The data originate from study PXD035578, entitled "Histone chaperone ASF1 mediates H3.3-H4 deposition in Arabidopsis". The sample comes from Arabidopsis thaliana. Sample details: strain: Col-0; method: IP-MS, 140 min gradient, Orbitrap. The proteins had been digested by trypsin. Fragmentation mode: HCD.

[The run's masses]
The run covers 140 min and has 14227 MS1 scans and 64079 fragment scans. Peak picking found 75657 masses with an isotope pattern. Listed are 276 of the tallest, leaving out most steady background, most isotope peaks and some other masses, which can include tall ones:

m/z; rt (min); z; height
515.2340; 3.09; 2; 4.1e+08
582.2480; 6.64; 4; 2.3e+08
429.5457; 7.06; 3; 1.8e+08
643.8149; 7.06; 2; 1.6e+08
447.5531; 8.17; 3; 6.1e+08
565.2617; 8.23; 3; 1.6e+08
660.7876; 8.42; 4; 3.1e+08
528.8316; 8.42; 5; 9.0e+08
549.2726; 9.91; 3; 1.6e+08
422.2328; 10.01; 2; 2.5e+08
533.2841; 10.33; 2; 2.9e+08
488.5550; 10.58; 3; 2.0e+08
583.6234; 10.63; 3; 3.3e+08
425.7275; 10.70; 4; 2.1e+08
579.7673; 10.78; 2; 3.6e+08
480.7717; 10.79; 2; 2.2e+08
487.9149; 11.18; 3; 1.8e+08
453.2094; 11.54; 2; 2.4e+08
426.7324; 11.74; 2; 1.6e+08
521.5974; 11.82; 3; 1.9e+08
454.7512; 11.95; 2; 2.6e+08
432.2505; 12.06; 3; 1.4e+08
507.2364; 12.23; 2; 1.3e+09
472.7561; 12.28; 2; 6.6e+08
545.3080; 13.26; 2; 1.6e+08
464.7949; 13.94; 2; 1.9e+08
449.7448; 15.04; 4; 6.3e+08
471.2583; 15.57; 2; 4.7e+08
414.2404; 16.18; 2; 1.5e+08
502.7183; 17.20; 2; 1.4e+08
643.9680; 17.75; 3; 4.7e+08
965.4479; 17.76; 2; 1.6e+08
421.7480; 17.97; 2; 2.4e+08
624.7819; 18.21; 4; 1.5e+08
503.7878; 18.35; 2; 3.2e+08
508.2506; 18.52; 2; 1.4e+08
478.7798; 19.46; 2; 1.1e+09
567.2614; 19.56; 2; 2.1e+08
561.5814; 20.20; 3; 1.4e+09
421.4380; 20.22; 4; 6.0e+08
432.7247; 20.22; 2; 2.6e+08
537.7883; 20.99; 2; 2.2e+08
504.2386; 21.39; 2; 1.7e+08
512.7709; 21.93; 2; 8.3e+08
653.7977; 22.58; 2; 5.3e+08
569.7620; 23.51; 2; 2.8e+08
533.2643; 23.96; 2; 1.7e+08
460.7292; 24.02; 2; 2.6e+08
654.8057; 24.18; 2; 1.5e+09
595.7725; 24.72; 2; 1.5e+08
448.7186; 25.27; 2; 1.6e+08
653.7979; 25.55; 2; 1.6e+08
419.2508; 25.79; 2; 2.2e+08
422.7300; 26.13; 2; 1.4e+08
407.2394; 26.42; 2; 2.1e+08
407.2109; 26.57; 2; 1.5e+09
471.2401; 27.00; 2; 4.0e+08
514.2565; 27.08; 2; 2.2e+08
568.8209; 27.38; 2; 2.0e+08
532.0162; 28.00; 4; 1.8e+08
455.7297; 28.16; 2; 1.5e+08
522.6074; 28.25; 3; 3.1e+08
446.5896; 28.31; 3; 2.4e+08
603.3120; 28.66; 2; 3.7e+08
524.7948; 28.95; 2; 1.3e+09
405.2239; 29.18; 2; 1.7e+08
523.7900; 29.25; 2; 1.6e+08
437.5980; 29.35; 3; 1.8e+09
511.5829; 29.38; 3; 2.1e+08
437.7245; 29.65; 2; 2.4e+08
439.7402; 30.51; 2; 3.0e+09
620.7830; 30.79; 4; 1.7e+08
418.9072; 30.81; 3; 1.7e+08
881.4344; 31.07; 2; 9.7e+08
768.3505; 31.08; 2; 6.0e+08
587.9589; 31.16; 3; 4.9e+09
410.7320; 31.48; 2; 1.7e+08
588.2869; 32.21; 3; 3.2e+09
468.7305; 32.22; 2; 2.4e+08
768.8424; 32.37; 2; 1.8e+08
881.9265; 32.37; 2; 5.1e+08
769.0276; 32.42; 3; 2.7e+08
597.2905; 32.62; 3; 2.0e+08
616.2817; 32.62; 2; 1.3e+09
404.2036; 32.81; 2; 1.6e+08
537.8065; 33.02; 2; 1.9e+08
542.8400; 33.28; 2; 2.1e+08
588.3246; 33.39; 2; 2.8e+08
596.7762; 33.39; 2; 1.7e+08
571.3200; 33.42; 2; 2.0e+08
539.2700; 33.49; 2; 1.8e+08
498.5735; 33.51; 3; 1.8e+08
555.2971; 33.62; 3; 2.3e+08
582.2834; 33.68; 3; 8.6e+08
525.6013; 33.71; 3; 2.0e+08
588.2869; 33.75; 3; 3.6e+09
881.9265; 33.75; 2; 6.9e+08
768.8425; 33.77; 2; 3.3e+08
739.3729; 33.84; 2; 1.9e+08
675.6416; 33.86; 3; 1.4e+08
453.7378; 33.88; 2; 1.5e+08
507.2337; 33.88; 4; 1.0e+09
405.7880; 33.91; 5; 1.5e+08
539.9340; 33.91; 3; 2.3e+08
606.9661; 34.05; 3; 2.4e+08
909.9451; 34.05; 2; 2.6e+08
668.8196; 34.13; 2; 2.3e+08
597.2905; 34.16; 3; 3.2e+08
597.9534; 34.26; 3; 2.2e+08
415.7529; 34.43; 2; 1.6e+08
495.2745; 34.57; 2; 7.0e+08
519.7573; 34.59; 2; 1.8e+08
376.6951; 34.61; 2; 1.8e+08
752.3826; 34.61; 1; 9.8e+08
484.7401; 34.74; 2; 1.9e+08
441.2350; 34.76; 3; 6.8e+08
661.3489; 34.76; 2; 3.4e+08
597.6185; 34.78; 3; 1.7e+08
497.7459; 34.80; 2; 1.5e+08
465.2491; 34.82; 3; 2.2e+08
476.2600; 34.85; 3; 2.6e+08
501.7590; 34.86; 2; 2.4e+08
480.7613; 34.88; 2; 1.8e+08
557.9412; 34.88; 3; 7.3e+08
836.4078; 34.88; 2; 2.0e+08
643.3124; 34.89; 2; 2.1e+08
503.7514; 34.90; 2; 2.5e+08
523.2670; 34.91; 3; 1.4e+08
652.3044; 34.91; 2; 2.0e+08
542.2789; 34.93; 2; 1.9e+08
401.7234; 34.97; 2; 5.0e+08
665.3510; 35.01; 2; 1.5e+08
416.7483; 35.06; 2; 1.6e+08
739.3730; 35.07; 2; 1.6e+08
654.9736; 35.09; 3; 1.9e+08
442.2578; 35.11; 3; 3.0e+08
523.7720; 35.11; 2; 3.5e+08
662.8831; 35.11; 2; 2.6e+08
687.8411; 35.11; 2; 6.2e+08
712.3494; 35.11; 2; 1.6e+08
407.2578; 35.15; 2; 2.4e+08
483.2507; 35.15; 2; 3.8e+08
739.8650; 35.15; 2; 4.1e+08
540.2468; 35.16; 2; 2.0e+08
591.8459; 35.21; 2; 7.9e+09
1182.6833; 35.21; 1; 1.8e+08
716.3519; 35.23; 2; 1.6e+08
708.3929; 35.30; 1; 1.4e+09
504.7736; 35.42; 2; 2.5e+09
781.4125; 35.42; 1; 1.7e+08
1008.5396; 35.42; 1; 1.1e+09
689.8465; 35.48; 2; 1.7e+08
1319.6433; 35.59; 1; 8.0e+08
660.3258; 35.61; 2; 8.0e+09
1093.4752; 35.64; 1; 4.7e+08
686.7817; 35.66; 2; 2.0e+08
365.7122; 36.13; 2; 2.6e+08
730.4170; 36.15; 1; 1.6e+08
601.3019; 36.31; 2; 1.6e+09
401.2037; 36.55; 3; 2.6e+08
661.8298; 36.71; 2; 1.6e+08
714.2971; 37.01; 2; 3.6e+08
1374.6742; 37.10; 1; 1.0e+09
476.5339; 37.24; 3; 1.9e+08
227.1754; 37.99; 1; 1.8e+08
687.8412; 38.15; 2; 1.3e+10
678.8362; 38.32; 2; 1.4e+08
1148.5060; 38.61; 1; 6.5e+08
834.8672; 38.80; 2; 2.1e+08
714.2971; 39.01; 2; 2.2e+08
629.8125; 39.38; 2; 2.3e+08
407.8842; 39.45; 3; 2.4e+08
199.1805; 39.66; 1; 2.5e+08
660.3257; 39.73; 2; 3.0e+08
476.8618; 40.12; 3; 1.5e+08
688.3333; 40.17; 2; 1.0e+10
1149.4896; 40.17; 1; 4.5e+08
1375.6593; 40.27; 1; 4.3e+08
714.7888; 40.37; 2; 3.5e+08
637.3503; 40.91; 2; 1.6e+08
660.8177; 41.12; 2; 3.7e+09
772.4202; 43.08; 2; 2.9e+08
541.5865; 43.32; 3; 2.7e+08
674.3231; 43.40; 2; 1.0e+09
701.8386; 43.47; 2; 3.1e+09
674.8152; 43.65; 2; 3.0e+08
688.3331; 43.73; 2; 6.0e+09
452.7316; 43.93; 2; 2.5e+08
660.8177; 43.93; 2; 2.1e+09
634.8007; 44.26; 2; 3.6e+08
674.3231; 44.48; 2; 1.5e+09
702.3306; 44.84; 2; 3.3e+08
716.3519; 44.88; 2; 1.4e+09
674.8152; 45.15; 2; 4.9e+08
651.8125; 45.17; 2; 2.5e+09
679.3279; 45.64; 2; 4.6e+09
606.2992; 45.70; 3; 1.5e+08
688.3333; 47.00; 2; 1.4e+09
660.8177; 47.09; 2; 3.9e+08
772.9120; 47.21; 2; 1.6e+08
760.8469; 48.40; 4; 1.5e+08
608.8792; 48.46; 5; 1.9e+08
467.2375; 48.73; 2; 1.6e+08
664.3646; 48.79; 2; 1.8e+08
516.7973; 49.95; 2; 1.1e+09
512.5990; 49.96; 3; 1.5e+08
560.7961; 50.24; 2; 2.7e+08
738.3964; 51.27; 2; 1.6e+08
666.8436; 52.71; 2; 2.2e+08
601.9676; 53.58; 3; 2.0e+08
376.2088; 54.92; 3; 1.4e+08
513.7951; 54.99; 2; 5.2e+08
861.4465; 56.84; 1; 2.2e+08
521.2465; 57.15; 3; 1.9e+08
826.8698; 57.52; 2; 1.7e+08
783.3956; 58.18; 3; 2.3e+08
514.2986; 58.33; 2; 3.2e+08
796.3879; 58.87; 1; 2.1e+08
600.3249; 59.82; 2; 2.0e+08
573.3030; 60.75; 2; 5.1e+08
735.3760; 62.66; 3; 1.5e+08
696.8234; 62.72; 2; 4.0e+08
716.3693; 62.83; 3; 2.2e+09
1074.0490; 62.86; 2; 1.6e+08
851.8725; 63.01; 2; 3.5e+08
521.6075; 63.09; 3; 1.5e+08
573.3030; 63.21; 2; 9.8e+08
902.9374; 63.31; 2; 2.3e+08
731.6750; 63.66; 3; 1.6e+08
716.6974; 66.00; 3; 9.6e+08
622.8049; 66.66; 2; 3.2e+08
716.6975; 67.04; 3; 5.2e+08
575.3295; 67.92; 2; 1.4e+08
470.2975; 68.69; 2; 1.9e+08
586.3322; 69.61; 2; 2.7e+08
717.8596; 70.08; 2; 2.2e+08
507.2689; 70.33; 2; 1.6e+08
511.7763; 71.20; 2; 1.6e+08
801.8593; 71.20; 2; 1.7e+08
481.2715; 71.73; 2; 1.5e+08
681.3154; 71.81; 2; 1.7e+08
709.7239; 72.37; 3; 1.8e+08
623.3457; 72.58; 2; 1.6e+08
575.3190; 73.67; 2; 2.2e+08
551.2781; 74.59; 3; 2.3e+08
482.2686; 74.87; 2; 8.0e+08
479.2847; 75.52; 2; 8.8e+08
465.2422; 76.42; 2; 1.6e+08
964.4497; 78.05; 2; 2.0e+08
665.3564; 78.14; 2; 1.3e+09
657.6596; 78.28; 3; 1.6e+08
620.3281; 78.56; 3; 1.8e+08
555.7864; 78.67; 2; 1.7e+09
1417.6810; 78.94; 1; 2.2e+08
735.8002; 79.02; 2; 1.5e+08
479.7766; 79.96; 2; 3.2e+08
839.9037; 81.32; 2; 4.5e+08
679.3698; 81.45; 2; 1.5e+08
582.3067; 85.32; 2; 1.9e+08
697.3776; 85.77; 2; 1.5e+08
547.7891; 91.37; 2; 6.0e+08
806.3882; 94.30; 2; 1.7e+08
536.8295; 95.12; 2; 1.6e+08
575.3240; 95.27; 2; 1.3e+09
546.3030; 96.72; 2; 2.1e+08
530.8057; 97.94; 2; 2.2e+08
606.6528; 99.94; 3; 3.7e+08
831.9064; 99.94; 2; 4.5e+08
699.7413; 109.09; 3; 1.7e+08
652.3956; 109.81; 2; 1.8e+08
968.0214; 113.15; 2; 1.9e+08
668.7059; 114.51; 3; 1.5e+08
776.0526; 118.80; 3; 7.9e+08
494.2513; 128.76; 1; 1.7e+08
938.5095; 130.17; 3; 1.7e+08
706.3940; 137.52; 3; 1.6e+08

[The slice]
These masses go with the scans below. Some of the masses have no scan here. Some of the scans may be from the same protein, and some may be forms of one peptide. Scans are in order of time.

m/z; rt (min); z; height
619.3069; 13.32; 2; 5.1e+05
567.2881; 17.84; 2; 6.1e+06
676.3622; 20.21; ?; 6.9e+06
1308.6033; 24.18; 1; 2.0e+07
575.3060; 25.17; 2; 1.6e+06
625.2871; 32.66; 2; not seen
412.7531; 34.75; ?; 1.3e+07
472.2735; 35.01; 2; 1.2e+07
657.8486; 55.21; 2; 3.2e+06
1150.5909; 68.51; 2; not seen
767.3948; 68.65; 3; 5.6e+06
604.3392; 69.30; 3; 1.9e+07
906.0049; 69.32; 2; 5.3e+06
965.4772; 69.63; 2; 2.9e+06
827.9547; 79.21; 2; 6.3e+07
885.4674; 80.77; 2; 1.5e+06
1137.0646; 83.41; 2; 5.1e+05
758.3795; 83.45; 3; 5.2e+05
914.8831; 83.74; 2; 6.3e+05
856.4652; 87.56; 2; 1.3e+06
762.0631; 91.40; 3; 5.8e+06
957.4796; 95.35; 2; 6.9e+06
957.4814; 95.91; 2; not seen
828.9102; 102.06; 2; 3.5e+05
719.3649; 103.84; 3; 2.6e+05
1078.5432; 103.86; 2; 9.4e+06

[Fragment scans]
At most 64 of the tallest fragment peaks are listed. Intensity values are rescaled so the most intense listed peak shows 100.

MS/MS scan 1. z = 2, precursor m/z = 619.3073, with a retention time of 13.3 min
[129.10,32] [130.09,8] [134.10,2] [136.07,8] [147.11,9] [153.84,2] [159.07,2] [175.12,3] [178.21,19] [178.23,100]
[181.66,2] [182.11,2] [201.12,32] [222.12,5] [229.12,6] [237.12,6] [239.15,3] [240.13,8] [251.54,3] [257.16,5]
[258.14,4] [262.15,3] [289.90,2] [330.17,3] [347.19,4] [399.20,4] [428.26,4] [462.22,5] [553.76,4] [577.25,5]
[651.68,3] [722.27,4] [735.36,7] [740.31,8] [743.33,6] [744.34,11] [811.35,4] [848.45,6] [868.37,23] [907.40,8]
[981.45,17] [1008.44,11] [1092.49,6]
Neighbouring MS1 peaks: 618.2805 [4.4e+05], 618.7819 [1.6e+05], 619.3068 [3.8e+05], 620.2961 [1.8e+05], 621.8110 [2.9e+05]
Explained peaks: 129.10 (y1-H2O), 130.09 (y1-NH3), 136.07 (imm. Y), 147.11 (y1), 239.15 (b2-H2O), 240.13 (b2-NH3), 257.16 (b2), 258.14 (y2-H2O), 330.17 (y3-NH3), 347.19 (y3), 462.22 (y4), 577.25 (y5), 740.31 (y6), 811.35 (y7), 868.37 (y8), 981.45 (y9), 1092.49 (y10-NH3)
Interpretation: KQIGAYDDAEK
Confidence: firm

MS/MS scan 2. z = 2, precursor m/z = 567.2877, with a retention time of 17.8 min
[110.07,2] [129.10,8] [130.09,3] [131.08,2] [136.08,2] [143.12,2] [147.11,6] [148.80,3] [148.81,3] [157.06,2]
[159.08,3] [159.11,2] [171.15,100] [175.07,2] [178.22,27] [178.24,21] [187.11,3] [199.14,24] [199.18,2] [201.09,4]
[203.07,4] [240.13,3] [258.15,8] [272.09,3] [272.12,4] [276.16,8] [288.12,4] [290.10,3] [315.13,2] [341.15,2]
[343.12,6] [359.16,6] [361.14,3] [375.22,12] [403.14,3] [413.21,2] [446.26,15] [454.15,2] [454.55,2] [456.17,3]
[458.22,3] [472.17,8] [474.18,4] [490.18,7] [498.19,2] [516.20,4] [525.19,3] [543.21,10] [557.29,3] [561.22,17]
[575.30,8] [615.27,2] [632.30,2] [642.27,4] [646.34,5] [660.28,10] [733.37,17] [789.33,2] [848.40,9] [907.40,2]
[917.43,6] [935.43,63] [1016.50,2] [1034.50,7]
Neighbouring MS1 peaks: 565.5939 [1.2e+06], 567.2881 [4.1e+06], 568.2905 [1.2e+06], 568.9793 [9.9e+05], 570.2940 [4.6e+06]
Explained peaks: 129.10 (y1-H2O), 130.09 (y1-NH3), 131.08 (internal-SA-CO), 147.11 (y1), 159.08 (internal-SA), 159.11 (internal-VS-CO), 171.15 (a2), 175.07 (internal-SD-CO), 187.11 (internal-VS), 199.14 (b2), 201.09 (internal-AE), 203.07 (internal-SD), 258.15 (y2-H2O), 272.09 (internal-SDS-H2O), 272.12 (internal-AEA), 276.16 (y2), 288.12 (internal-SAE), 290.10 (internal-SDS), 359.16 (internal-SAEA), 361.14 (internal-SDSA), 375.22 (y3), 403.14 (internal-DSAE), 446.26 (y4), 557.29 (y5-H2O), 575.30 (y5), 646.34 (y6), 733.37 (y7), 848.40 (y8), 917.43 (y9-H2O), 935.43 (y9), 1034.50 (y10)
Interpretation: VVSDSAEAVEK
Confidence: firm

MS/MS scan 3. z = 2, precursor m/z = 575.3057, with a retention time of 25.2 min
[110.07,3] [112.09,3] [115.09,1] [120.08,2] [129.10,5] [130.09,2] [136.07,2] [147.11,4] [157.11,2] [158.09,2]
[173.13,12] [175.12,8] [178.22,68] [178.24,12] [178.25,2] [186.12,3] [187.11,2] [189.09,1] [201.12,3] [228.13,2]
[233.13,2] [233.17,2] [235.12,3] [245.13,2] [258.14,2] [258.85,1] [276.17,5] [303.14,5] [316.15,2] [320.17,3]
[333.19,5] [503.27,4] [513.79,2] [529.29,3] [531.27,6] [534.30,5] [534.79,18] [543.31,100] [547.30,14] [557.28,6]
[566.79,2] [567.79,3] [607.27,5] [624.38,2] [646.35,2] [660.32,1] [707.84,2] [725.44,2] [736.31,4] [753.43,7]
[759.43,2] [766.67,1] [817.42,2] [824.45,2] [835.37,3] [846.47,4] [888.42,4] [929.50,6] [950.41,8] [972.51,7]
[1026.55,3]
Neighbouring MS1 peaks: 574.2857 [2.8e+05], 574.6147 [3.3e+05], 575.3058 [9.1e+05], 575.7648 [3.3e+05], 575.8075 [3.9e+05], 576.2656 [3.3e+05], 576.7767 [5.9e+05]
Explained peaks: 112.09 (imm. R-NH3), 157.11 (y1-H2O), 158.09 (y1-NH3), 175.12 (y1), 245.13 (y2-NH3), 333.19 (y3), 543.31 (precursor-CH4SO(2+)), 566.79 (precursor-NH3(2+)), 624.38 (b6-CH4SO), 646.35 (y6), 753.43 (b7-CH4SO), 759.43 (y7), 817.42 (b7), 824.45 (b8-CH4SO), 846.47 (y8), 929.50 (y9-CH4SO)
Interpretation: RM(ox)SLLAEASR
Confidence: good

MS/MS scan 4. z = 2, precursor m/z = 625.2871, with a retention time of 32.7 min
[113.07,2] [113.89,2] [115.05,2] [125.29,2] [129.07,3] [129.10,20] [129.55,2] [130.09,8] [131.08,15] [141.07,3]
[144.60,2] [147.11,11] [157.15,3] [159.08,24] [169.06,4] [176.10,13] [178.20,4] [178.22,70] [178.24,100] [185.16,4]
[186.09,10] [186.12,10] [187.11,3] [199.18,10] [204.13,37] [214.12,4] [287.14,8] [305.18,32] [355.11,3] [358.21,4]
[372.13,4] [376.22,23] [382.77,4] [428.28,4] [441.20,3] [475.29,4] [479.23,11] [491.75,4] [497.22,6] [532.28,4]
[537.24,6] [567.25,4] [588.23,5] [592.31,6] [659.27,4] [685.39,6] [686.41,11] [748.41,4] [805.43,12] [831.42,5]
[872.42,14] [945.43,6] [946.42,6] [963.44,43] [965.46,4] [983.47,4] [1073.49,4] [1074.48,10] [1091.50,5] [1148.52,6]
Explained peaks: no ion series assigned
Interpretation: unidentified

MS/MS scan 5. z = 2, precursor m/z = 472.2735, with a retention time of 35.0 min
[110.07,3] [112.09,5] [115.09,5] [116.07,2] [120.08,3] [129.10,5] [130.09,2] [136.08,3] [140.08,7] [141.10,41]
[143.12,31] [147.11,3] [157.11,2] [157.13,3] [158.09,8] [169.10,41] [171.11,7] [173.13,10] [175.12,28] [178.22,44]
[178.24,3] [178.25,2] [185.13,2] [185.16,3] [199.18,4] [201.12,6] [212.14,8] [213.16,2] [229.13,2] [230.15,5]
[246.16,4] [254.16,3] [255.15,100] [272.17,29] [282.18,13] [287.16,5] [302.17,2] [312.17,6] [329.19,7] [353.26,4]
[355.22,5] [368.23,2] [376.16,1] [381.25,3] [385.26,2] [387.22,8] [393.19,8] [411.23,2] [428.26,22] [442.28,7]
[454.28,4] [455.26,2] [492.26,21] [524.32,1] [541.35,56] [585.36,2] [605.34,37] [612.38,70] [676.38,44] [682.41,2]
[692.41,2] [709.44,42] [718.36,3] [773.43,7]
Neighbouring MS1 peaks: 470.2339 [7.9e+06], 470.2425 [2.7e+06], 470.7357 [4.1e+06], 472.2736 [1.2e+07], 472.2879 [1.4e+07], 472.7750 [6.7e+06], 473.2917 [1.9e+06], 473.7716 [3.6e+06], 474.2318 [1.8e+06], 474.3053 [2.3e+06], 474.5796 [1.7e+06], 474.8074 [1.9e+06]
Explained peaks: 112.09 (imm. R-NH3), 143.12 (a2), 157.11 (y1-H2O), 158.09 (y1-NH3), 171.11 (b2), 175.12 (y1), 229.13 (y2-NH3), 246.16 (y2), 282.18 (internal-PAL), 329.19 (y3-CH4SO), 355.22 (y7-CH4SO(2+)), 376.16 (y3-NH3), 381.25 (internal-VPAL), 387.22 (y7(2+)), 393.19 (y3), 428.26 (y4-CH4SO), 492.26 (y4), 541.35 (y5-CH4SO), 605.34 (y5), 612.38 (y6-CH4SO), 676.38 (y6), 709.44 (y7-CH4SO), 773.43 (y7)
Interpretation: AVPALVM(ox)AR
Confidence: firm

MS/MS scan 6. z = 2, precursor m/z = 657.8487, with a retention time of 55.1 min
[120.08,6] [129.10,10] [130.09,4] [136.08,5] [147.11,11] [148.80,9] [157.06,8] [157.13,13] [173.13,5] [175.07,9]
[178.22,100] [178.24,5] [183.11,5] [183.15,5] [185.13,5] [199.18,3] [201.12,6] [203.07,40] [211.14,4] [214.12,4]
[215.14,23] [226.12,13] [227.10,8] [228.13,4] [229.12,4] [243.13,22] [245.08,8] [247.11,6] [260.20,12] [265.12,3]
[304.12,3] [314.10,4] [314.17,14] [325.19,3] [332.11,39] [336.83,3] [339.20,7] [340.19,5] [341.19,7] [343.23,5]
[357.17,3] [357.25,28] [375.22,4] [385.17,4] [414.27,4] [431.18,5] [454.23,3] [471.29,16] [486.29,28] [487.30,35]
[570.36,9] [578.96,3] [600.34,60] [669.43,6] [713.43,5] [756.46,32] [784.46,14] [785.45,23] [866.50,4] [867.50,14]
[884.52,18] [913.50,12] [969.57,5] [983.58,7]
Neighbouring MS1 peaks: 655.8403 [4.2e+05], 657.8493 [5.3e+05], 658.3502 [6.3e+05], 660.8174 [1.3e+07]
Explained peaks: 129.10 (y1-H2O), 130.09 (y1-NH3), 147.11 (y1), 175.07 (a2), 203.07 (b2), 260.20 (y2), 304.12 (a3), 314.10 (b3-H2O), 325.19 (internal-NPI), 332.11 (b3), 357.25 (y3), 431.18 (b4), 471.29 (y4), 570.36 (y5), 669.43 (y6), 756.46 (y7), 866.50 (y8-H2O), 867.50 (y8-NH3), 884.52 (y8), 983.58 (y9)
Interpretation: SDEVQSVVNPIK
Confidence: firm

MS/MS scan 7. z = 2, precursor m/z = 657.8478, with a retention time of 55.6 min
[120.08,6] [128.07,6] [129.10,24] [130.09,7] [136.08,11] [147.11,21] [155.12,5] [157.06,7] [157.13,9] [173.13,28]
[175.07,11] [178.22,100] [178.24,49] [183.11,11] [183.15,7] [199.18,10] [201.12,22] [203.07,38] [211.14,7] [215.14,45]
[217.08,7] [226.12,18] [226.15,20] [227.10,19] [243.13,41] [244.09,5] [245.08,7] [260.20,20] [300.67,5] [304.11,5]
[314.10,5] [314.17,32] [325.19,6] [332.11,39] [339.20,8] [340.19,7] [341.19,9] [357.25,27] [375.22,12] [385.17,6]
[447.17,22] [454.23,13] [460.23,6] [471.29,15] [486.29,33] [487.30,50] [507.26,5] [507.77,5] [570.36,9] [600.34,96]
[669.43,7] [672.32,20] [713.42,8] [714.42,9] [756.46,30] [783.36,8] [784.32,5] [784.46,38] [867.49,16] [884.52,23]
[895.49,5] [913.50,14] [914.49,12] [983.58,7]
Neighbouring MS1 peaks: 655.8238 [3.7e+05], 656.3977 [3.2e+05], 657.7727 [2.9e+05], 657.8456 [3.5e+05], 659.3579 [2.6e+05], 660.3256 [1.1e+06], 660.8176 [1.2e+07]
The same precursor as scan 6 and at about the same time. Shared peaks include that scan's y2, y3, y4, y5, y6, y7, y8 and y9.
Explained peaks: 129.10 (y1-H2O), 130.09 (y1-NH3), 147.11 (y1), 175.07 (a2), 203.07 (b2), 260.20 (y2), 304.11 (a3), 314.10 (b3-H2O), 325.19 (internal-NPI), 332.11 (b3), 357.25 (y3), 471.29 (y4), 570.36 (y5), 669.43 (y6), 756.46 (y7), 867.49 (y8-NH3), 884.52 (y8), 983.58 (y9)
Interpretation: SDEVQSVVNPIK
Confidence: firm

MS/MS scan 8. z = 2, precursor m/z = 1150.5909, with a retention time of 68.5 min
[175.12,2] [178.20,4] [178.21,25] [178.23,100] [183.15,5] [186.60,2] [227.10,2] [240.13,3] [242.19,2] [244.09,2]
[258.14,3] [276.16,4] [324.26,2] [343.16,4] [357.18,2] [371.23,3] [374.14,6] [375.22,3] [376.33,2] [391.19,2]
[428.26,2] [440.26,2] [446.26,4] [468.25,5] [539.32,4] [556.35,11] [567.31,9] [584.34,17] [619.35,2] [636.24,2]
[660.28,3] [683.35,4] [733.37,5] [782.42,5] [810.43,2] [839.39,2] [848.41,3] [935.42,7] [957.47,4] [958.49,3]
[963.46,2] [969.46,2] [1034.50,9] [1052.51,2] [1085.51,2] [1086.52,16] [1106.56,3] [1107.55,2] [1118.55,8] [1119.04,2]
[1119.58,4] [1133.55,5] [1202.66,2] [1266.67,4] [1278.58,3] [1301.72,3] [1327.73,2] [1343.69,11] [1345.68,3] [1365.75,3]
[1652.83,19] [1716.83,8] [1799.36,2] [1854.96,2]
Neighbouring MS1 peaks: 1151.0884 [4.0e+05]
Compared with scan 2, the neutral mass is about 1166.61 Da heavier. The peaks in common include that scan's y2, y3, y4, y7, y8, y9 and y10. Shifted by that mass: that scan's b2 to 1365.75 (b12 here).
Explained peaks: 242.19 (b2), 258.14 (y2-H2O), 276.16 (y2), 343.16 (internal-ENV), 357.18 (internal-IEN), 371.23 (b3), 374.14 (internal-PEM(ox)), 375.22 (y3), 428.26 (y4-H2O), 446.26 (y4), 468.25 (b4-NH3), 556.35 (a5), 567.31 (b5-NH3), 584.34 (b5), 683.35 (internal-PEM(ox)PLV), 733.37 (y7), 810.43 (b7), 848.41 (y8), 935.42 (y9), 957.47 (b8), 963.46 (b18(2+)), 1034.50 (y10), 1086.52 (y20(2+)), 1133.55 (y11), 1266.67 (b11), 1343.69 (y13), 1365.75 (b12), 1652.83 (y16-CH4SO), 1716.83 (y16)
Interpretation: KIENVPEM(ox)PLVVSDSAEAVEK
Confidence: firm

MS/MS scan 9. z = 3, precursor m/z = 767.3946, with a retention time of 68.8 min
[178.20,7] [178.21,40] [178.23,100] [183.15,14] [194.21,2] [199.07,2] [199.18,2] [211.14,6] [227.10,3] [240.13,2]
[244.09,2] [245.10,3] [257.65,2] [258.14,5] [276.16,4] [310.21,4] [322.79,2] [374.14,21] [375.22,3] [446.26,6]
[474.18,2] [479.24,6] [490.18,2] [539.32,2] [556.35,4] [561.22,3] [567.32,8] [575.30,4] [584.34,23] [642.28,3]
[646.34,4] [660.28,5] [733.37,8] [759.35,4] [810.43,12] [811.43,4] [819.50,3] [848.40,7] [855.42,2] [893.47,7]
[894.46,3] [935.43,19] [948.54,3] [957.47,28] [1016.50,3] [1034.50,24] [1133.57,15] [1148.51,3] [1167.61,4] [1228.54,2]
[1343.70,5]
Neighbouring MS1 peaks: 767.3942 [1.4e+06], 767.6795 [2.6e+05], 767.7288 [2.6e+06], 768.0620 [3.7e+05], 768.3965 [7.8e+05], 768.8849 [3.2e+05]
The same neutral mass as scan 8, at another charge and at about the same time. The peaks in common include scan 8's y3, y4, y7, y8, y9, y10, y11 and y13.
Explained peaks: 183.15 (internal-PL-CO), 211.14 (internal-PL), 227.10 (internal-PE), 244.09 (internal-EN), 245.10 (internal-M(ox)P), 258.14 (y2-H2O), 276.16 (y2), 310.21 (internal-PLV), 374.14 (internal-PEM(ox)), 375.22 (y3), 446.26 (y4), 479.24 (b8(2+)), 567.32 (b5-NH3), 575.30 (y5), 584.34 (b5), 646.34 (y6), 733.37 (y7), 810.43 (b7), 848.40 (y8), 893.47 (b8-CH4SO), 935.43 (y9), 957.47 (b8), 1016.50 (y10-H2O), 1034.50 (y10), 1133.57 (y11), 1167.61 (b10), 1343.70 (y13)
Interpretation: KIENVPEM(ox)PLVVSDSAEAVEK
Confidence: firm

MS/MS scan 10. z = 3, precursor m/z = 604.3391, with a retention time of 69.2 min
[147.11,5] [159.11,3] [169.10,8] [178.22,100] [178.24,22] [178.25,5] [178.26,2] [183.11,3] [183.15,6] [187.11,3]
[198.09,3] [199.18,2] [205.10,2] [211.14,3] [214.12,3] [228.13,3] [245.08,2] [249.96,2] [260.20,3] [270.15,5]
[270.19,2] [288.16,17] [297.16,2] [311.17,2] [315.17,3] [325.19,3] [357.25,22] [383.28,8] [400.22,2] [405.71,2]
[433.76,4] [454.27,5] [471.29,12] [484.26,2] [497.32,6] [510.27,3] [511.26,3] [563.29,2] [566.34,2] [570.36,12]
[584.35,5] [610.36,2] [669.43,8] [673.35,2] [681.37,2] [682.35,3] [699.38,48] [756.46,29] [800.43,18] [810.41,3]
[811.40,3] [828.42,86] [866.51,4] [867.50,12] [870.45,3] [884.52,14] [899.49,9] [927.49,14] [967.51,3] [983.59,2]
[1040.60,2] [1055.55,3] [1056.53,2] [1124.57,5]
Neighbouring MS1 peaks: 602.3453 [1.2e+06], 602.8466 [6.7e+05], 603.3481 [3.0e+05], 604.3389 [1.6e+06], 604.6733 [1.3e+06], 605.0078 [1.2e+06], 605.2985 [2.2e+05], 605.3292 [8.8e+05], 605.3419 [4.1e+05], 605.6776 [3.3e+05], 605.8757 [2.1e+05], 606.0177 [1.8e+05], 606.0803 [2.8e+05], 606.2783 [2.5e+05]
Relative to scan 6, the neutral mass is about 496.31 Da heavier. Recurring here: scan 6's y2, y3, y4, y5, y6, y7, y8 and y9. Moved by the same mass: that scan's b2 to 699.38 (b6 here), b3 to 828.42 (b7 here), b4 to 927.49 (b8 here).
Explained peaks: 147.11 (y1), 159.11 (internal-SV-CO), 169.10 (internal-SV-H2O), 183.15 (internal-PI-CO), 187.11 (internal-SV), 211.14 (internal-PI), 214.12 (internal-VN), 228.13 (internal-IN), 245.08 (internal-DE), 260.20 (y2), 270.19 (b2), 297.16 (internal-INS-H2O), 311.17 (internal-VNP), 315.17 (internal-INS), 325.19 (internal-NPI), 357.25 (y3), 383.28 (b3), 400.22 (internal-SVVN), 405.71 (b7-H2O(2+)), 433.76 (y8-H2O(2+)), 454.27 (y4-NH3), 471.29 (y4), 497.32 (b4), 566.34 (b5-H2O), 570.36 (y5), 584.35 (b5), 669.43 (y6), 681.37 (b6-H2O), 682.35 (b6-NH3), 699.38 (b6), 756.46 (y7), 800.43 (a7), 810.41 (b7-H2O), 811.40 (b7-NH3), 828.42 (b7), 866.51 (y8-H2O), 867.50 (y8-NH3), 884.52 (y8), 899.49 (a8), 927.49 (b8), 983.59 (y9), 1055.55 (b9), 1124.57 (b10-H2O)
Interpretation: RIINSDEVQSVVNPIK
Confidence: firm

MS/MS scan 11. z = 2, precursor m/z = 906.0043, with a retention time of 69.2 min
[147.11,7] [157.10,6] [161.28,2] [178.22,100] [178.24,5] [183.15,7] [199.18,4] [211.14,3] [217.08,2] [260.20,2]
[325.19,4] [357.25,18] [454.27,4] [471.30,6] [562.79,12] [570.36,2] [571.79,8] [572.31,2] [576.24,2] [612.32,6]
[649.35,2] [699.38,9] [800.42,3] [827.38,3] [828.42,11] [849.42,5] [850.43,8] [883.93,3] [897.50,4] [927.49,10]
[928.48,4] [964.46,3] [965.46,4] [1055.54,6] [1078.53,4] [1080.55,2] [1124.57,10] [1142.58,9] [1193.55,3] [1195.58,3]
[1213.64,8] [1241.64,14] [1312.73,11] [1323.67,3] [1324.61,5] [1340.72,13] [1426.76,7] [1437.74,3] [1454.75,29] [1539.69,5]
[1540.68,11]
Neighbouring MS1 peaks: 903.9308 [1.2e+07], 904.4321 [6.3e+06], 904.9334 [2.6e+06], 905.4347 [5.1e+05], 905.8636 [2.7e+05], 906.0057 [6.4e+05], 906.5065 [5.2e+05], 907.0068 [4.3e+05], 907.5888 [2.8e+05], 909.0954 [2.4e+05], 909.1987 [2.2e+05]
Same neutral mass as scan 10, in a different charge state and at about the same time. Recurring here: that scan's b7, b8, b9, y1, y2, y3, y4 and y5.
Explained peaks: 147.11 (y1), 183.15 (internal-PI-CO), 211.14 (internal-PI), 260.20 (y2), 325.19 (internal-NPI), 357.25 (y3), 454.27 (y4-NH3), 471.30 (y4), 562.79 (b10-H2O(2+)), 570.36 (y5), 571.79 (b10(2+)), 612.32 (b11-H2O(2+)), 699.38 (b6), 828.42 (b7), 897.50 (precursor-NH3(2+)), 927.49 (b8), 1055.54 (b9), 1124.57 (b10-H2O), 1142.58 (b10), 1241.64 (b11), 1312.73 (a12), 1340.72 (b12), 1426.76 (a13), 1437.74 (b13-NH3), 1454.75 (b13)
Interpretation: RIINSDEVQSVVNPIK
Confidence: firm

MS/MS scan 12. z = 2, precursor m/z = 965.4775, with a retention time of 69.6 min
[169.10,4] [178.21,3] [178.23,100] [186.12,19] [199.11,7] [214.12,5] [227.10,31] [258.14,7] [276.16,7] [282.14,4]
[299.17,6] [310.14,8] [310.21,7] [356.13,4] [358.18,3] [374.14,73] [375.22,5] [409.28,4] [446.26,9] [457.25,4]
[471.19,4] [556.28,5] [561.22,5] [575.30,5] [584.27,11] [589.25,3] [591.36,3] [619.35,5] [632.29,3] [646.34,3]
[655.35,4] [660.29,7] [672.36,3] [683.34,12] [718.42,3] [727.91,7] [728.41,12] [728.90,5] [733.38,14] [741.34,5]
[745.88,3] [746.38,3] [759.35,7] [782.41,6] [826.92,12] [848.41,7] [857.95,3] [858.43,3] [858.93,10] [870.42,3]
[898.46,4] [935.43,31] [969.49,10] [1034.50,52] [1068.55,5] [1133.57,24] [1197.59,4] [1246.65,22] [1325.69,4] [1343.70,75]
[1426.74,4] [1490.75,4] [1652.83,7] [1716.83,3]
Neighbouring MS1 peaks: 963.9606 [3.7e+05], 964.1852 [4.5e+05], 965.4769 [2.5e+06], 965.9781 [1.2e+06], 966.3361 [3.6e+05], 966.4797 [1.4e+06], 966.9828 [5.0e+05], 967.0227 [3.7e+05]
Relative to scan 9, this peptide measures about 370.22 Da lighter. Shared peaks include that scan's y5, y6, y7, y8, y9, y10, y11 and y13. Shifted by that mass: scan 9's b5 to 214.12 (b2 here).
Explained peaks: 186.12 (a2), 199.11 (internal-PE-CO), 214.12 (b2), 227.10 (internal-PE), 258.14 (y2-H2O), 276.16 (y2), 310.21 (internal-PLV), 356.13 (internal-PEM(ox)-H2O), 358.18 (internal-M(ox)PL), 374.14 (internal-PEM(ox)), 375.22 (y3), 409.28 (internal-PLVV), 446.26 (y4), 457.25 (internal-M(ox)PLV), 471.19 (internal-PEM(ox)P), 575.30 (y5), 584.27 (internal-PEM(ox)PL), 646.34 (y6), 672.36 (y13(2+)), 683.34 (internal-PEM(ox)PLV), 733.38 (y7), 745.88 (y14(2+)), 746.38 (y14(2+)+i), 826.92 (y16-CH4SO(2+)), 848.41 (y8), 858.93 (y16(2+)), 935.43 (y9), 1034.50 (y10), 1133.57 (y11), 1197.59 (b11), 1246.65 (y12), 1325.69 (y13-H2O), 1343.70 (y13), 1426.74 (y14-CH4SO), 1490.75 (y14), 1652.83 (y16-CH4SO), 1716.83 (y16)
Interpretation: NVPEM(ox)PLVVSDSAEAVEK
Confidence: firm

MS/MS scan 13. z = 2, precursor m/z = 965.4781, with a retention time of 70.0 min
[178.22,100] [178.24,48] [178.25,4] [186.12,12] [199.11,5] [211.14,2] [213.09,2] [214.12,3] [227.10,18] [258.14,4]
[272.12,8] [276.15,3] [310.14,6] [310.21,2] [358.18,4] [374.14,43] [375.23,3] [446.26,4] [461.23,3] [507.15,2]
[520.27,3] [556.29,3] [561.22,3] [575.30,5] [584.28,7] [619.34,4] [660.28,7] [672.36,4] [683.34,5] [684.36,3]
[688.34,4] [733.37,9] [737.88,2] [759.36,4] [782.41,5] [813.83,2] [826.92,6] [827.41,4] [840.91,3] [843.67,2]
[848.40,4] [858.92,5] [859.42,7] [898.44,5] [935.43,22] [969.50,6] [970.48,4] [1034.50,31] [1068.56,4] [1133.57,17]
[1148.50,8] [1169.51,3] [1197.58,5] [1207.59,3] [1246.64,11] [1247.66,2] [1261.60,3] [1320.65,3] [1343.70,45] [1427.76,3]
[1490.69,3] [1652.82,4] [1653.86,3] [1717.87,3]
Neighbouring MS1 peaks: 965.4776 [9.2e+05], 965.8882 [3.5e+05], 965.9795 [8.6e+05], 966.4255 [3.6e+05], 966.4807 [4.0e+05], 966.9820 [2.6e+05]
Same precursor as scan 12 and at about the same time. The peaks in common include that scan's y8, y9, y10, y11, y12, y13, y13(2+) and y16(2+).
Explained peaks: 186.12 (a2), 214.12 (b2), 258.14 (y2-H2O), 272.12 (internal-AEA), 276.15 (y2), 310.21 (internal-PLV), 358.18 (internal-M(ox)PL), 374.14 (internal-PEM(ox)), 375.23 (y3), 446.26 (y4), 575.30 (y5), 584.28 (internal-PEM(ox)PL), 672.36 (y13(2+)), 733.37 (y7), 826.92 (y16-CH4SO(2+)), 848.40 (y8), 858.92 (y16(2+)), 859.42 (y16(2+)+i), 935.43 (y9), 1034.50 (y10), 1133.57 (y11), 1197.58 (b11), 1246.64 (y12), 1343.70 (y13)
Interpretation: NVPEM(ox)PLVVSDSAEAVEK
Confidence: good

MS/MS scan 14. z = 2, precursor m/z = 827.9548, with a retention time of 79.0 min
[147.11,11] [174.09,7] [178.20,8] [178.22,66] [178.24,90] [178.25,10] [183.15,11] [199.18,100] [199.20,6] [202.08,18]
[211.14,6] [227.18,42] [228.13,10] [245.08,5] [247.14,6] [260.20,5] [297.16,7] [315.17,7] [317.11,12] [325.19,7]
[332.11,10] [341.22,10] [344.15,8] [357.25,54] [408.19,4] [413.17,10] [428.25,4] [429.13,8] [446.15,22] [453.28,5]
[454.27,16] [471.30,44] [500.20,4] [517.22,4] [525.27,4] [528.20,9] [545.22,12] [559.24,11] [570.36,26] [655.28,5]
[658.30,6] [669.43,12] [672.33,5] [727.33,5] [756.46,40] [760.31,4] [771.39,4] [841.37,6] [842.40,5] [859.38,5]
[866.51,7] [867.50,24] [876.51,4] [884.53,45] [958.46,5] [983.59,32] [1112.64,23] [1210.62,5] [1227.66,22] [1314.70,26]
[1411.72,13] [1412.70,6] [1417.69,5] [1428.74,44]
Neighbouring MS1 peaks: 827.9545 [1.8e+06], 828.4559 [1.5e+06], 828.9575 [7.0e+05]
Compared with scan 11, this peptide measures about 156.10 Da lighter. Recurring here: that scan's y1, y2, y3, y4 and y5. Moved by the same mass: that scan's b7 to 672.33 (b6 here), b8 to 771.39 (b7 here).
Explained peaks: 147.11 (y1), 174.09 (internal-NS-CO), 183.15 (internal-PI-CO), 199.18 (a2), 202.08 (internal-NS), 211.14 (internal-PI), 227.18 (b2), 228.13 (internal-IN), 245.08 (internal-DE), 260.20 (y2), 297.16 (internal-INS-H2O), 315.17 (internal-INS), 317.11 (internal-NSD), 325.19 (internal-NPI), 332.11 (internal-SDE), 341.22 (b3), 344.15 (internal-DEV), 357.25 (y3), 428.25 (b4), 446.15 (internal-NSDE), 453.28 (y4-H2O), 454.27 (y4-NH3), 471.30 (y4), 525.27 (b5-H2O), 570.36 (y5), 669.43 (y6), 672.33 (b6), 756.46 (y7), 771.39 (b7), 866.51 (y8-H2O), 867.50 (y8-NH3), 884.53 (y8), 983.59 (y9), 1112.64 (y10), 1227.66 (y11), 1314.70 (y12), 1411.72 (y13-NH3), 1428.74 (y13)
Interpretation: IINSDEVQSVVNPIK
Confidence: firm

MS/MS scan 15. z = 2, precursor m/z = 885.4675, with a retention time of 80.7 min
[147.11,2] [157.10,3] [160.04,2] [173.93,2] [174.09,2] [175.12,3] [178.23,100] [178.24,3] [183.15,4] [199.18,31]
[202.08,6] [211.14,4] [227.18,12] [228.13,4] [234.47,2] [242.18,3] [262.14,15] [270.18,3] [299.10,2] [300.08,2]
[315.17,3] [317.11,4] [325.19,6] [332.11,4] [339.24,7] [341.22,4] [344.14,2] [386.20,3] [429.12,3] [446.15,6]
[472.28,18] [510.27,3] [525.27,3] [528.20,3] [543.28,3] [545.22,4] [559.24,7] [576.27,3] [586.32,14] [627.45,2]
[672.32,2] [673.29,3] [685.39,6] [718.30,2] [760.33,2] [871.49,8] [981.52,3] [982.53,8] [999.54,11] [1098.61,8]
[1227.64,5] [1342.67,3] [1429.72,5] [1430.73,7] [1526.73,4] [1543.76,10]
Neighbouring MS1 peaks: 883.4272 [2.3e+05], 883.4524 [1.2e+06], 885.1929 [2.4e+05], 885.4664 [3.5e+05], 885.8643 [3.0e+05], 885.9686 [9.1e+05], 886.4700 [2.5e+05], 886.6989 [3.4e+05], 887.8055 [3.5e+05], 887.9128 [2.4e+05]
Compared with scan 14, the neutral mass is about 115.03 Da heavier. Recurring here: scan 14's b2, b3 and b6. Shifted by that mass: that scan's b4 to 543.28 (b5 here), y1 to 262.14 (y2 here), y3 to 472.28 (y4 here), y4 to 586.32 (y5 here), y5 to 685.39 (y6 here).
Explained peaks: 174.09 (internal-NS-CO), 183.15 (internal-PI-CO), 199.18 (a2), 202.08 (internal-NS), 211.14 (internal-PI), 227.18 (b2), 228.13 (internal-IN), 242.18 (internal-IK), 262.14 (y2), 299.10 (internal-NSD-H2O), 315.17 (internal-INS), 317.11 (internal-NSD), 325.19 (internal-NPI), 332.11 (internal-SDE), 339.24 (internal-PIK), 341.22 (b3), 344.14 (internal-DEV), 446.15 (internal-NSDE), 472.28 (y4), 525.27 (b5-H2O), 543.28 (b5), 586.32 (y5), 672.32 (b6), 685.39 (y6), 871.49 (y8), 982.53 (y9-NH3), 999.54 (y9), 1098.61 (y10), 1342.67 (y12), 1429.72 (y13), 1430.73 (y13+i), 1526.73 (y14-NH3), 1543.76 (y14)
Interpretation: IINSDEVQSVVNPIKD
Confidence: firm

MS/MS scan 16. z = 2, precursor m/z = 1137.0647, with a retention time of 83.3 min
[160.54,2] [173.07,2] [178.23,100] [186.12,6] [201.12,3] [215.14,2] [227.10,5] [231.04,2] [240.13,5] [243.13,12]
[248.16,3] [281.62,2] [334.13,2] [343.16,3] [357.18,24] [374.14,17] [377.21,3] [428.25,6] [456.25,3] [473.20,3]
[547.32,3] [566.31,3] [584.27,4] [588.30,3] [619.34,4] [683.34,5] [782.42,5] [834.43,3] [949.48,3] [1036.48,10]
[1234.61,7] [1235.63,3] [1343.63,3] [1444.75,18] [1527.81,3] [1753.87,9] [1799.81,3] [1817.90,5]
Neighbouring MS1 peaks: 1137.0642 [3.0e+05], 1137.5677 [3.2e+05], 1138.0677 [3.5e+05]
Explained peaks: 215.14 (a2), 243.13 (b2), 248.16 (y2), 343.16 (internal-ENV), 357.18 (b3), 374.14 (internal-PEM(ox)), 377.21 (y3), 428.25 (a4), 456.25 (b4), 473.20 (internal-VPEM(ox)), 547.32 (y5), 584.27 (internal-PEM(ox)PL), 834.43 (y8), 1036.48 (y10), 1234.61 (y12), 1444.75 (y14), 1817.90 (y17)
Interpretation: IENVPEM(ox)PLVVSDSAEAVEKT
Confidence: firm

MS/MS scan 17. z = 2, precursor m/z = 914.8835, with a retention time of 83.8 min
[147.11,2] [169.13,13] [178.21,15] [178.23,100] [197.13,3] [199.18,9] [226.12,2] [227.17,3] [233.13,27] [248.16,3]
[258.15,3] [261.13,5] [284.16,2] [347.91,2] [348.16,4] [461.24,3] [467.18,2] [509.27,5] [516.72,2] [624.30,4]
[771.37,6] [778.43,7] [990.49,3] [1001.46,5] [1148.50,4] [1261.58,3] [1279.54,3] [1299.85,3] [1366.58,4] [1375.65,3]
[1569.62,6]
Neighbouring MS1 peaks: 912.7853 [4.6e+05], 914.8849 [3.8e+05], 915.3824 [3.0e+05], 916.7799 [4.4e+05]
Explained peaks: 147.11 (y1), 197.13 (b2-CH4SO), 233.13 (a2), 248.16 (y2), 261.13 (b2), 284.16 (b3-CH4SO), 348.16 (b3), 467.18 (internal-SDYT), 509.27 (y4), 624.30 (y5), 771.37 (y6), 1001.46 (y8), 1279.54 (y10), 1366.58 (y11)
Interpretation: M(ox)ISDSDYTEFDNFTK
Confidence: firm

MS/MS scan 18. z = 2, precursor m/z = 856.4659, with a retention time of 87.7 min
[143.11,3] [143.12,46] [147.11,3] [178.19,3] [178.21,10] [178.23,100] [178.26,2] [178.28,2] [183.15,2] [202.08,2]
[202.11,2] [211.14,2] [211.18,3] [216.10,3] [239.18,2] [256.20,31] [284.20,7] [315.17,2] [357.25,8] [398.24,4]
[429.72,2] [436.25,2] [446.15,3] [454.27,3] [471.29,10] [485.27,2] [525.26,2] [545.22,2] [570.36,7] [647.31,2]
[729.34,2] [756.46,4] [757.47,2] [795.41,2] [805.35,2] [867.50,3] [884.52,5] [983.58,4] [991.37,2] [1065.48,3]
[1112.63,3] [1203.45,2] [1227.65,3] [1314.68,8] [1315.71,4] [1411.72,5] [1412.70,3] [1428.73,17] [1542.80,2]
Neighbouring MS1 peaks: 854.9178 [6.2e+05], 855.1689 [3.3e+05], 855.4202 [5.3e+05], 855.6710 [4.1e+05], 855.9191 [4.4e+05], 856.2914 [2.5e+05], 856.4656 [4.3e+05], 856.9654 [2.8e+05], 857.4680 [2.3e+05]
Relative to scan 14, the neutral mass is about 57.02 Da heavier. The peaks in common include that scan's y5, y7, y8, y9, y10, y11, y12 and y13. Shifted by that mass: scan 14's b2 to 284.20, b3 to 398.24, b4 to 485.27, b6 to 729.34.
Explained peaks: 143.12 (a1), 147.11 (y1), 183.15 (internal-PI-CO), 202.08 (internal-NS), 211.14 (internal-PI), 216.10 (internal-QS), 256.20 (a2), 284.20 (b2), 315.17 (internal-INS), 357.25 (y3), 398.24 (b3), 446.15 (internal-NSDE), 454.27 (y4-NH3), 471.29 (y4), 485.27 (b4), 570.36 (y5), 729.34 (b6), 756.46 (y7), 867.50 (y8-NH3), 884.52 (y8), 983.58 (y9), 1112.63 (y10), 1227.65 (y11), 1314.68 (y12), 1411.72 (y13-NH3), 1428.73 (y13)
Interpretation: (cam)-IINSDEVQSVVNPIK
Confidence: fair

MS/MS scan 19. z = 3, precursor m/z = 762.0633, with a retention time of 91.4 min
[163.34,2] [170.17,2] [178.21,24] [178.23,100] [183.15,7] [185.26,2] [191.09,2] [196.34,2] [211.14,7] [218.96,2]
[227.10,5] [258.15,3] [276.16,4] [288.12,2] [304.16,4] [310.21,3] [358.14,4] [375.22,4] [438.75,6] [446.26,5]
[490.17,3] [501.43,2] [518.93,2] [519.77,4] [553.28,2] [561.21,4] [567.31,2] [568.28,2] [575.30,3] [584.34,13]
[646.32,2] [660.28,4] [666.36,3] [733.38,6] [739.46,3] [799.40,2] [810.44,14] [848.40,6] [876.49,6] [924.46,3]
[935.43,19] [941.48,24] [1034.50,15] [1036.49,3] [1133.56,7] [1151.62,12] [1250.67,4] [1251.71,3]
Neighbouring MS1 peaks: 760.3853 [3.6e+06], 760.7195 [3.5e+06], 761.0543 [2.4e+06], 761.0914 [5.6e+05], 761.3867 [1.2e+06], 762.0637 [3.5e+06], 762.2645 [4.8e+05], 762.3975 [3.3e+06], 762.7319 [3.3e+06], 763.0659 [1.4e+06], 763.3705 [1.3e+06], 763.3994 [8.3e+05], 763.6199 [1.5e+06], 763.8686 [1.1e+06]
Relative to scan 9, this peptide measures about 15.99 Da lighter. Recurring here: scan 9's y3, y4, y5, y7, y8, y9, y10 and y11. Shifted by that mass: scan 9's b8 to 941.48, b10 to 1151.62.
Explained peaks: 183.15 (internal-PL-CO), 211.14 (internal-PL), 227.10 (internal-PE), 258.15 (y2-H2O), 276.16 (y2), 310.21 (internal-PLV), 358.14 (internal-PEM), 375.22 (y3), 446.26 (y4), 519.77 (b9(2+)), 567.31 (b5-NH3), 568.28 (internal-PEMPL), 575.30 (y5), 584.34 (b5), 733.38 (y7), 810.44 (b7), 848.40 (y8), 935.43 (y9), 941.48 (b8), 1034.50 (y10), 1133.56 (y11), 1151.62 (b10), 1250.67 (b11)
Interpretation: KIENVPEMPLVVSDSAEAVEK
Confidence: firm

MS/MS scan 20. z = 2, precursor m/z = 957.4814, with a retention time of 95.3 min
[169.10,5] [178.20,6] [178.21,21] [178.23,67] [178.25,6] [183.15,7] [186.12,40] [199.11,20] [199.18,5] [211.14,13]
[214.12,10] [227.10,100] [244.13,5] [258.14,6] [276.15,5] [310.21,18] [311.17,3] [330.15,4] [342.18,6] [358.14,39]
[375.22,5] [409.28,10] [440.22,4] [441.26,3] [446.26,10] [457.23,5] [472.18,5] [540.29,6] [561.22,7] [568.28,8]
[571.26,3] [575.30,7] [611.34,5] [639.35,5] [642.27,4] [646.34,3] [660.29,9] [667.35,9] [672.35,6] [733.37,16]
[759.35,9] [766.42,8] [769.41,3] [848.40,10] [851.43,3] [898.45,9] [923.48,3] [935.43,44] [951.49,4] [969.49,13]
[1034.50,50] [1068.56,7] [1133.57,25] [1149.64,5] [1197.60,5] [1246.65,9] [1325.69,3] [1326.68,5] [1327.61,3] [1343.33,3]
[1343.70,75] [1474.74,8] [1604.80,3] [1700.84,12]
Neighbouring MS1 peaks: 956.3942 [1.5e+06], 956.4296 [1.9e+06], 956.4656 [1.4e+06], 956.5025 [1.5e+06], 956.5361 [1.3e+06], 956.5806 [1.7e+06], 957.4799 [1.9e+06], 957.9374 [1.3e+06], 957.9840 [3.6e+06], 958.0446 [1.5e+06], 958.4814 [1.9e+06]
Against scan 12, the neutral mass is about 15.99 Da lighter. Shared peaks include that scan's y7, y8, y9, y10, y11, y12, y13 and y13(2+). Shifted by that mass: that scan's y14 to 1474.74, y16 to 1700.84.
Explained peaks: 183.15 (internal-PL-CO), 186.12 (a2), 199.11 (internal-PE-CO), 211.14 (internal-PL), 214.12 (b2), 227.10 (internal-PE), 258.14 (y2-H2O), 276.15 (y2), 310.21 (internal-PLV), 311.17 (b3), 342.18 (internal-MPL), 358.14 (internal-PEM), 375.22 (y3), 409.28 (internal-PLVV), 440.22 (b4), 441.26 (internal-MPLV), 446.26 (y4), 568.28 (internal-PEMPL), 571.26 (b5), 575.30 (y5), 611.34 (internal-PLVVSD), 646.34 (y6), 667.35 (internal-PEMPLV), 672.35 (y13(2+)), 733.37 (y7), 848.40 (y8), 935.43 (y9), 1034.50 (y10), 1133.57 (y11), 1246.65 (y12), 1325.69 (y13-H2O), 1326.68 (y13-NH3), 1343.70 (y13), 1474.74 (y14), 1700.84 (y16)
Interpretation: NVPEMPLVVSDSAEAVEK
Confidence: firm

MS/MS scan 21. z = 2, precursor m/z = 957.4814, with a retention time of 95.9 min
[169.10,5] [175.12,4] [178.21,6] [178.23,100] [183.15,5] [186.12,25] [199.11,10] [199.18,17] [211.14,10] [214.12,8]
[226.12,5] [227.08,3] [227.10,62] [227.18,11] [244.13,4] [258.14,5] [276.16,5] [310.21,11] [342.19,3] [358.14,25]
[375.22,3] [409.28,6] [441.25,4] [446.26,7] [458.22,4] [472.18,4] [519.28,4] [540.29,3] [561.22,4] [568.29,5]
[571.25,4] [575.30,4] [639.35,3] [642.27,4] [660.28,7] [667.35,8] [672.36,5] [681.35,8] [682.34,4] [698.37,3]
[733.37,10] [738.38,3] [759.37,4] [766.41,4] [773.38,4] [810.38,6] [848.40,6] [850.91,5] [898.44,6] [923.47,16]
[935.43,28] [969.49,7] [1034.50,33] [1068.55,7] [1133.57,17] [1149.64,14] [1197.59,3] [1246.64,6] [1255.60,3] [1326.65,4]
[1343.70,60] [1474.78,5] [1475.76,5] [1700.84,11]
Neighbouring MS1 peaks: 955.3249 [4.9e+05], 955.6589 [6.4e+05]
The same precursor as scan 20. Shared peaks include scan 20's y8, y9, y10, y11, y12, y13, y13(2+) and y16.
Explained peaks: 186.12 (a2), 214.12 (b2), 258.14 (y2-H2O), 276.16 (y2), 310.21 (internal-PLV), 342.19 (internal-MPL), 358.14 (internal-PEM), 375.22 (y3), 409.28 (internal-PLVV), 441.25 (internal-MPLV), 446.26 (y4), 571.25 (b5), 575.30 (y5), 667.35 (internal-PEMPLV), 672.36 (y13(2+)), 733.37 (y7), 848.40 (y8), 935.43 (y9), 1034.50 (y10), 1133.57 (y11), 1246.64 (y12), 1343.70 (y13), 1700.84 (y16)
Interpretation: NVPEMPLVVSDSAEAVEK
Confidence: firm

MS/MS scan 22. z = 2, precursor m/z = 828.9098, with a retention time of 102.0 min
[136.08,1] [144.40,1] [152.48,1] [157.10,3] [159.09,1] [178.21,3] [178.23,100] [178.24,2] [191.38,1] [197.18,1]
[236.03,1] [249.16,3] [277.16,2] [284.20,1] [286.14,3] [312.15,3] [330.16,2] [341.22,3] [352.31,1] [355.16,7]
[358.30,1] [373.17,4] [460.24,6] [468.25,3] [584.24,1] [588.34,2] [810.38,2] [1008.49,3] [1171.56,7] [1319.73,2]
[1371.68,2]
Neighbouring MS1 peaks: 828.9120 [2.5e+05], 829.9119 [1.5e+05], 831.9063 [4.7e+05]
Explained peaks: 136.08 (imm. Y), 157.10 (b1), 286.14 (b2), 312.15 (internal-ESI-H2O), 330.16 (internal-ESI), 355.16 (b3-H2O), 373.17 (b3), 460.24 (y4), 468.25 (b4-H2O), 588.34 (y5), 1008.49 (y9), 1171.56 (y10), 1371.68 (y12)
Interpretation: (carb)-LESIYGSFEKPSEK
Confidence: good

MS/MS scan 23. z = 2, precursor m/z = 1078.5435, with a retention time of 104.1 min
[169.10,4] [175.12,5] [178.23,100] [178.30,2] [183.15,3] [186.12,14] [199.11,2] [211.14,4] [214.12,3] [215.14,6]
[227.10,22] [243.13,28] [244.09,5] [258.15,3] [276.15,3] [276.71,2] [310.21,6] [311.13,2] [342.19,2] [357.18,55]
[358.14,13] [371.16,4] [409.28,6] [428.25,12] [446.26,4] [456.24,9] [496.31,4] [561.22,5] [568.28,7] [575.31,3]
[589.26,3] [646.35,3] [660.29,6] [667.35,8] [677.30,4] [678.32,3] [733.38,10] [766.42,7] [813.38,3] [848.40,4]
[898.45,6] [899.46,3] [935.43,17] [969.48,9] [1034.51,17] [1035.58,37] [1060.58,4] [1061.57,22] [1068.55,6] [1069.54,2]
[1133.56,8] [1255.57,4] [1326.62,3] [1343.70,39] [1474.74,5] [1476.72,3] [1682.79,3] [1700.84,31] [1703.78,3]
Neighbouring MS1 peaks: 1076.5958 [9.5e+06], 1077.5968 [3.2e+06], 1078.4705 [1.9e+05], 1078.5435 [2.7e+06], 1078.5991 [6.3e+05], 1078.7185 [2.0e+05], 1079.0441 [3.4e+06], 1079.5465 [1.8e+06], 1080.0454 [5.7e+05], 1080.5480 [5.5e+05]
Compared with scan 19, this peptide measures about 128.10 Da lighter. Recurring here: scan 19's y2, y4, y5, y7, y8, y9, y10 and y11. Moved by the same mass: scan 19's b5 to 456.24 (b4 here), b8 to 813.38 (b7 here).
Explained peaks: 183.15 (internal-PL-CO), 186.12 (internal-NV-CO), 199.11 (internal-PE-CO), 211.14 (internal-PL), 214.12 (internal-NV), 215.14 (a2), 227.10 (internal-PE), 243.13 (b2), 244.09 (internal-EN), 258.15 (y2-H2O), 276.15 (y2), 310.21 (internal-PLV), 342.19 (internal-MPL), 357.18 (b3), 358.14 (internal-PEM), 409.28 (internal-PLVV), 428.25 (y4-H2O), 446.26 (y4), 456.24 (b4), 496.31 (internal-PLVVS), 568.28 (internal-PEMPL), 575.31 (y5), 646.35 (y6), 667.35 (internal-PEMPLV), 733.38 (y7), 813.38 (b7), 848.40 (y8), 935.43 (y9), 1034.51 (y10), 1069.54 (precursor-H2O(2+)), 1133.56 (y11), 1343.70 (y13), 1474.74 (y14), 1700.84 (y16)
Interpretation: IENVPEMPLVVSDSAEAVEK
Confidence: firm

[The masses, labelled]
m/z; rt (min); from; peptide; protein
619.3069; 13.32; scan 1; KQIGAYDDAEK; RPL4D (or a close relative)
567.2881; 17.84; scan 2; VVSDSAEAVEK; RPL4D (or a close relative)
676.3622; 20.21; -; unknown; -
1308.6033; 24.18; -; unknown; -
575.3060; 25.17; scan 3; RM(ox)SLLAEASR; RPL4D
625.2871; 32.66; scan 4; unknown; -
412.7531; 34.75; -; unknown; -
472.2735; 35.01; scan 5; AVPALVM(ox)AR; RPL4D (or a close relative)
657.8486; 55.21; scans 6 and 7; SDEVQSVVNPIK; RPL4D
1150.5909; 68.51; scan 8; KIENVPEM(ox)PLVVSDSAEAVEK; RPL4D (or a close relative)
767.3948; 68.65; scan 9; KIENVPEM(ox)PLVVSDSAEAVEK; RPL4D (or a close relative)
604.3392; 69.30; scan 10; RIINSDEVQSVVNPIK; RPL4D
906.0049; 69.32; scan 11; RIINSDEVQSVVNPIK; RPL4D
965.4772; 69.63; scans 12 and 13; NVPEM(ox)PLVVSDSAEAVEK; RPL4D (or a close relative)
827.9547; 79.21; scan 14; IINSDEVQSVVNPIK; RPL4D
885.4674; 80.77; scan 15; IINSDEVQSVVNPIKD; RPL4D
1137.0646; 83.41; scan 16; IENVPEM(ox)PLVVSDSAEAVEKT; RPL4D (or a close relative)
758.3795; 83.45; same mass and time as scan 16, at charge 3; IENVPEM(ox)PLVVSDSAEAVEKT; RPL4D (or a close relative)
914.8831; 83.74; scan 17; M(ox)ISDSDYTEFDNFTK; RPL4D (or a close relative)
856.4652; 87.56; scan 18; (cam)-IINSDEVQSVVNPIK (uncertain); RPL4D, if the peptide is right
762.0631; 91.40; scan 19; KIENVPEMPLVVSDSAEAVEK; RPL4D (or a close relative)
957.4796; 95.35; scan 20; NVPEMPLVVSDSAEAVEK; RPL4D (or a close relative)
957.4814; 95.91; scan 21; NVPEMPLVVSDSAEAVEK; RPL4D (or a close relative)
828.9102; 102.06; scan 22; (carb)-LESIYGSFEKPSEK; RPL4D (or a close relative)
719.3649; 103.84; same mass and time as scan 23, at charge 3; IENVPEMPLVVSDSAEAVEK; RPL4D (or a close relative)
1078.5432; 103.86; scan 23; IENVPEMPLVVSDSAEAVEK; RPL4D (or a close relative)

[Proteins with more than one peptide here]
- Scans 1, 2, 3, 5, 6, 7, 8, 9, 10, 11, 12, 13, 14, 15, 16, 17, 19, 20, 21, 22 and 23: 14 peptides of Large ribosomal subunit protein uL4y (RPL4D, P49691). These scans cover residues 138-146, 149-170, 178-188, 267-280, 298-314, 344-353 and 387-401 of its 407 residues. 9 of the peptides could also come from a close relative. Scan 18 may belong here too.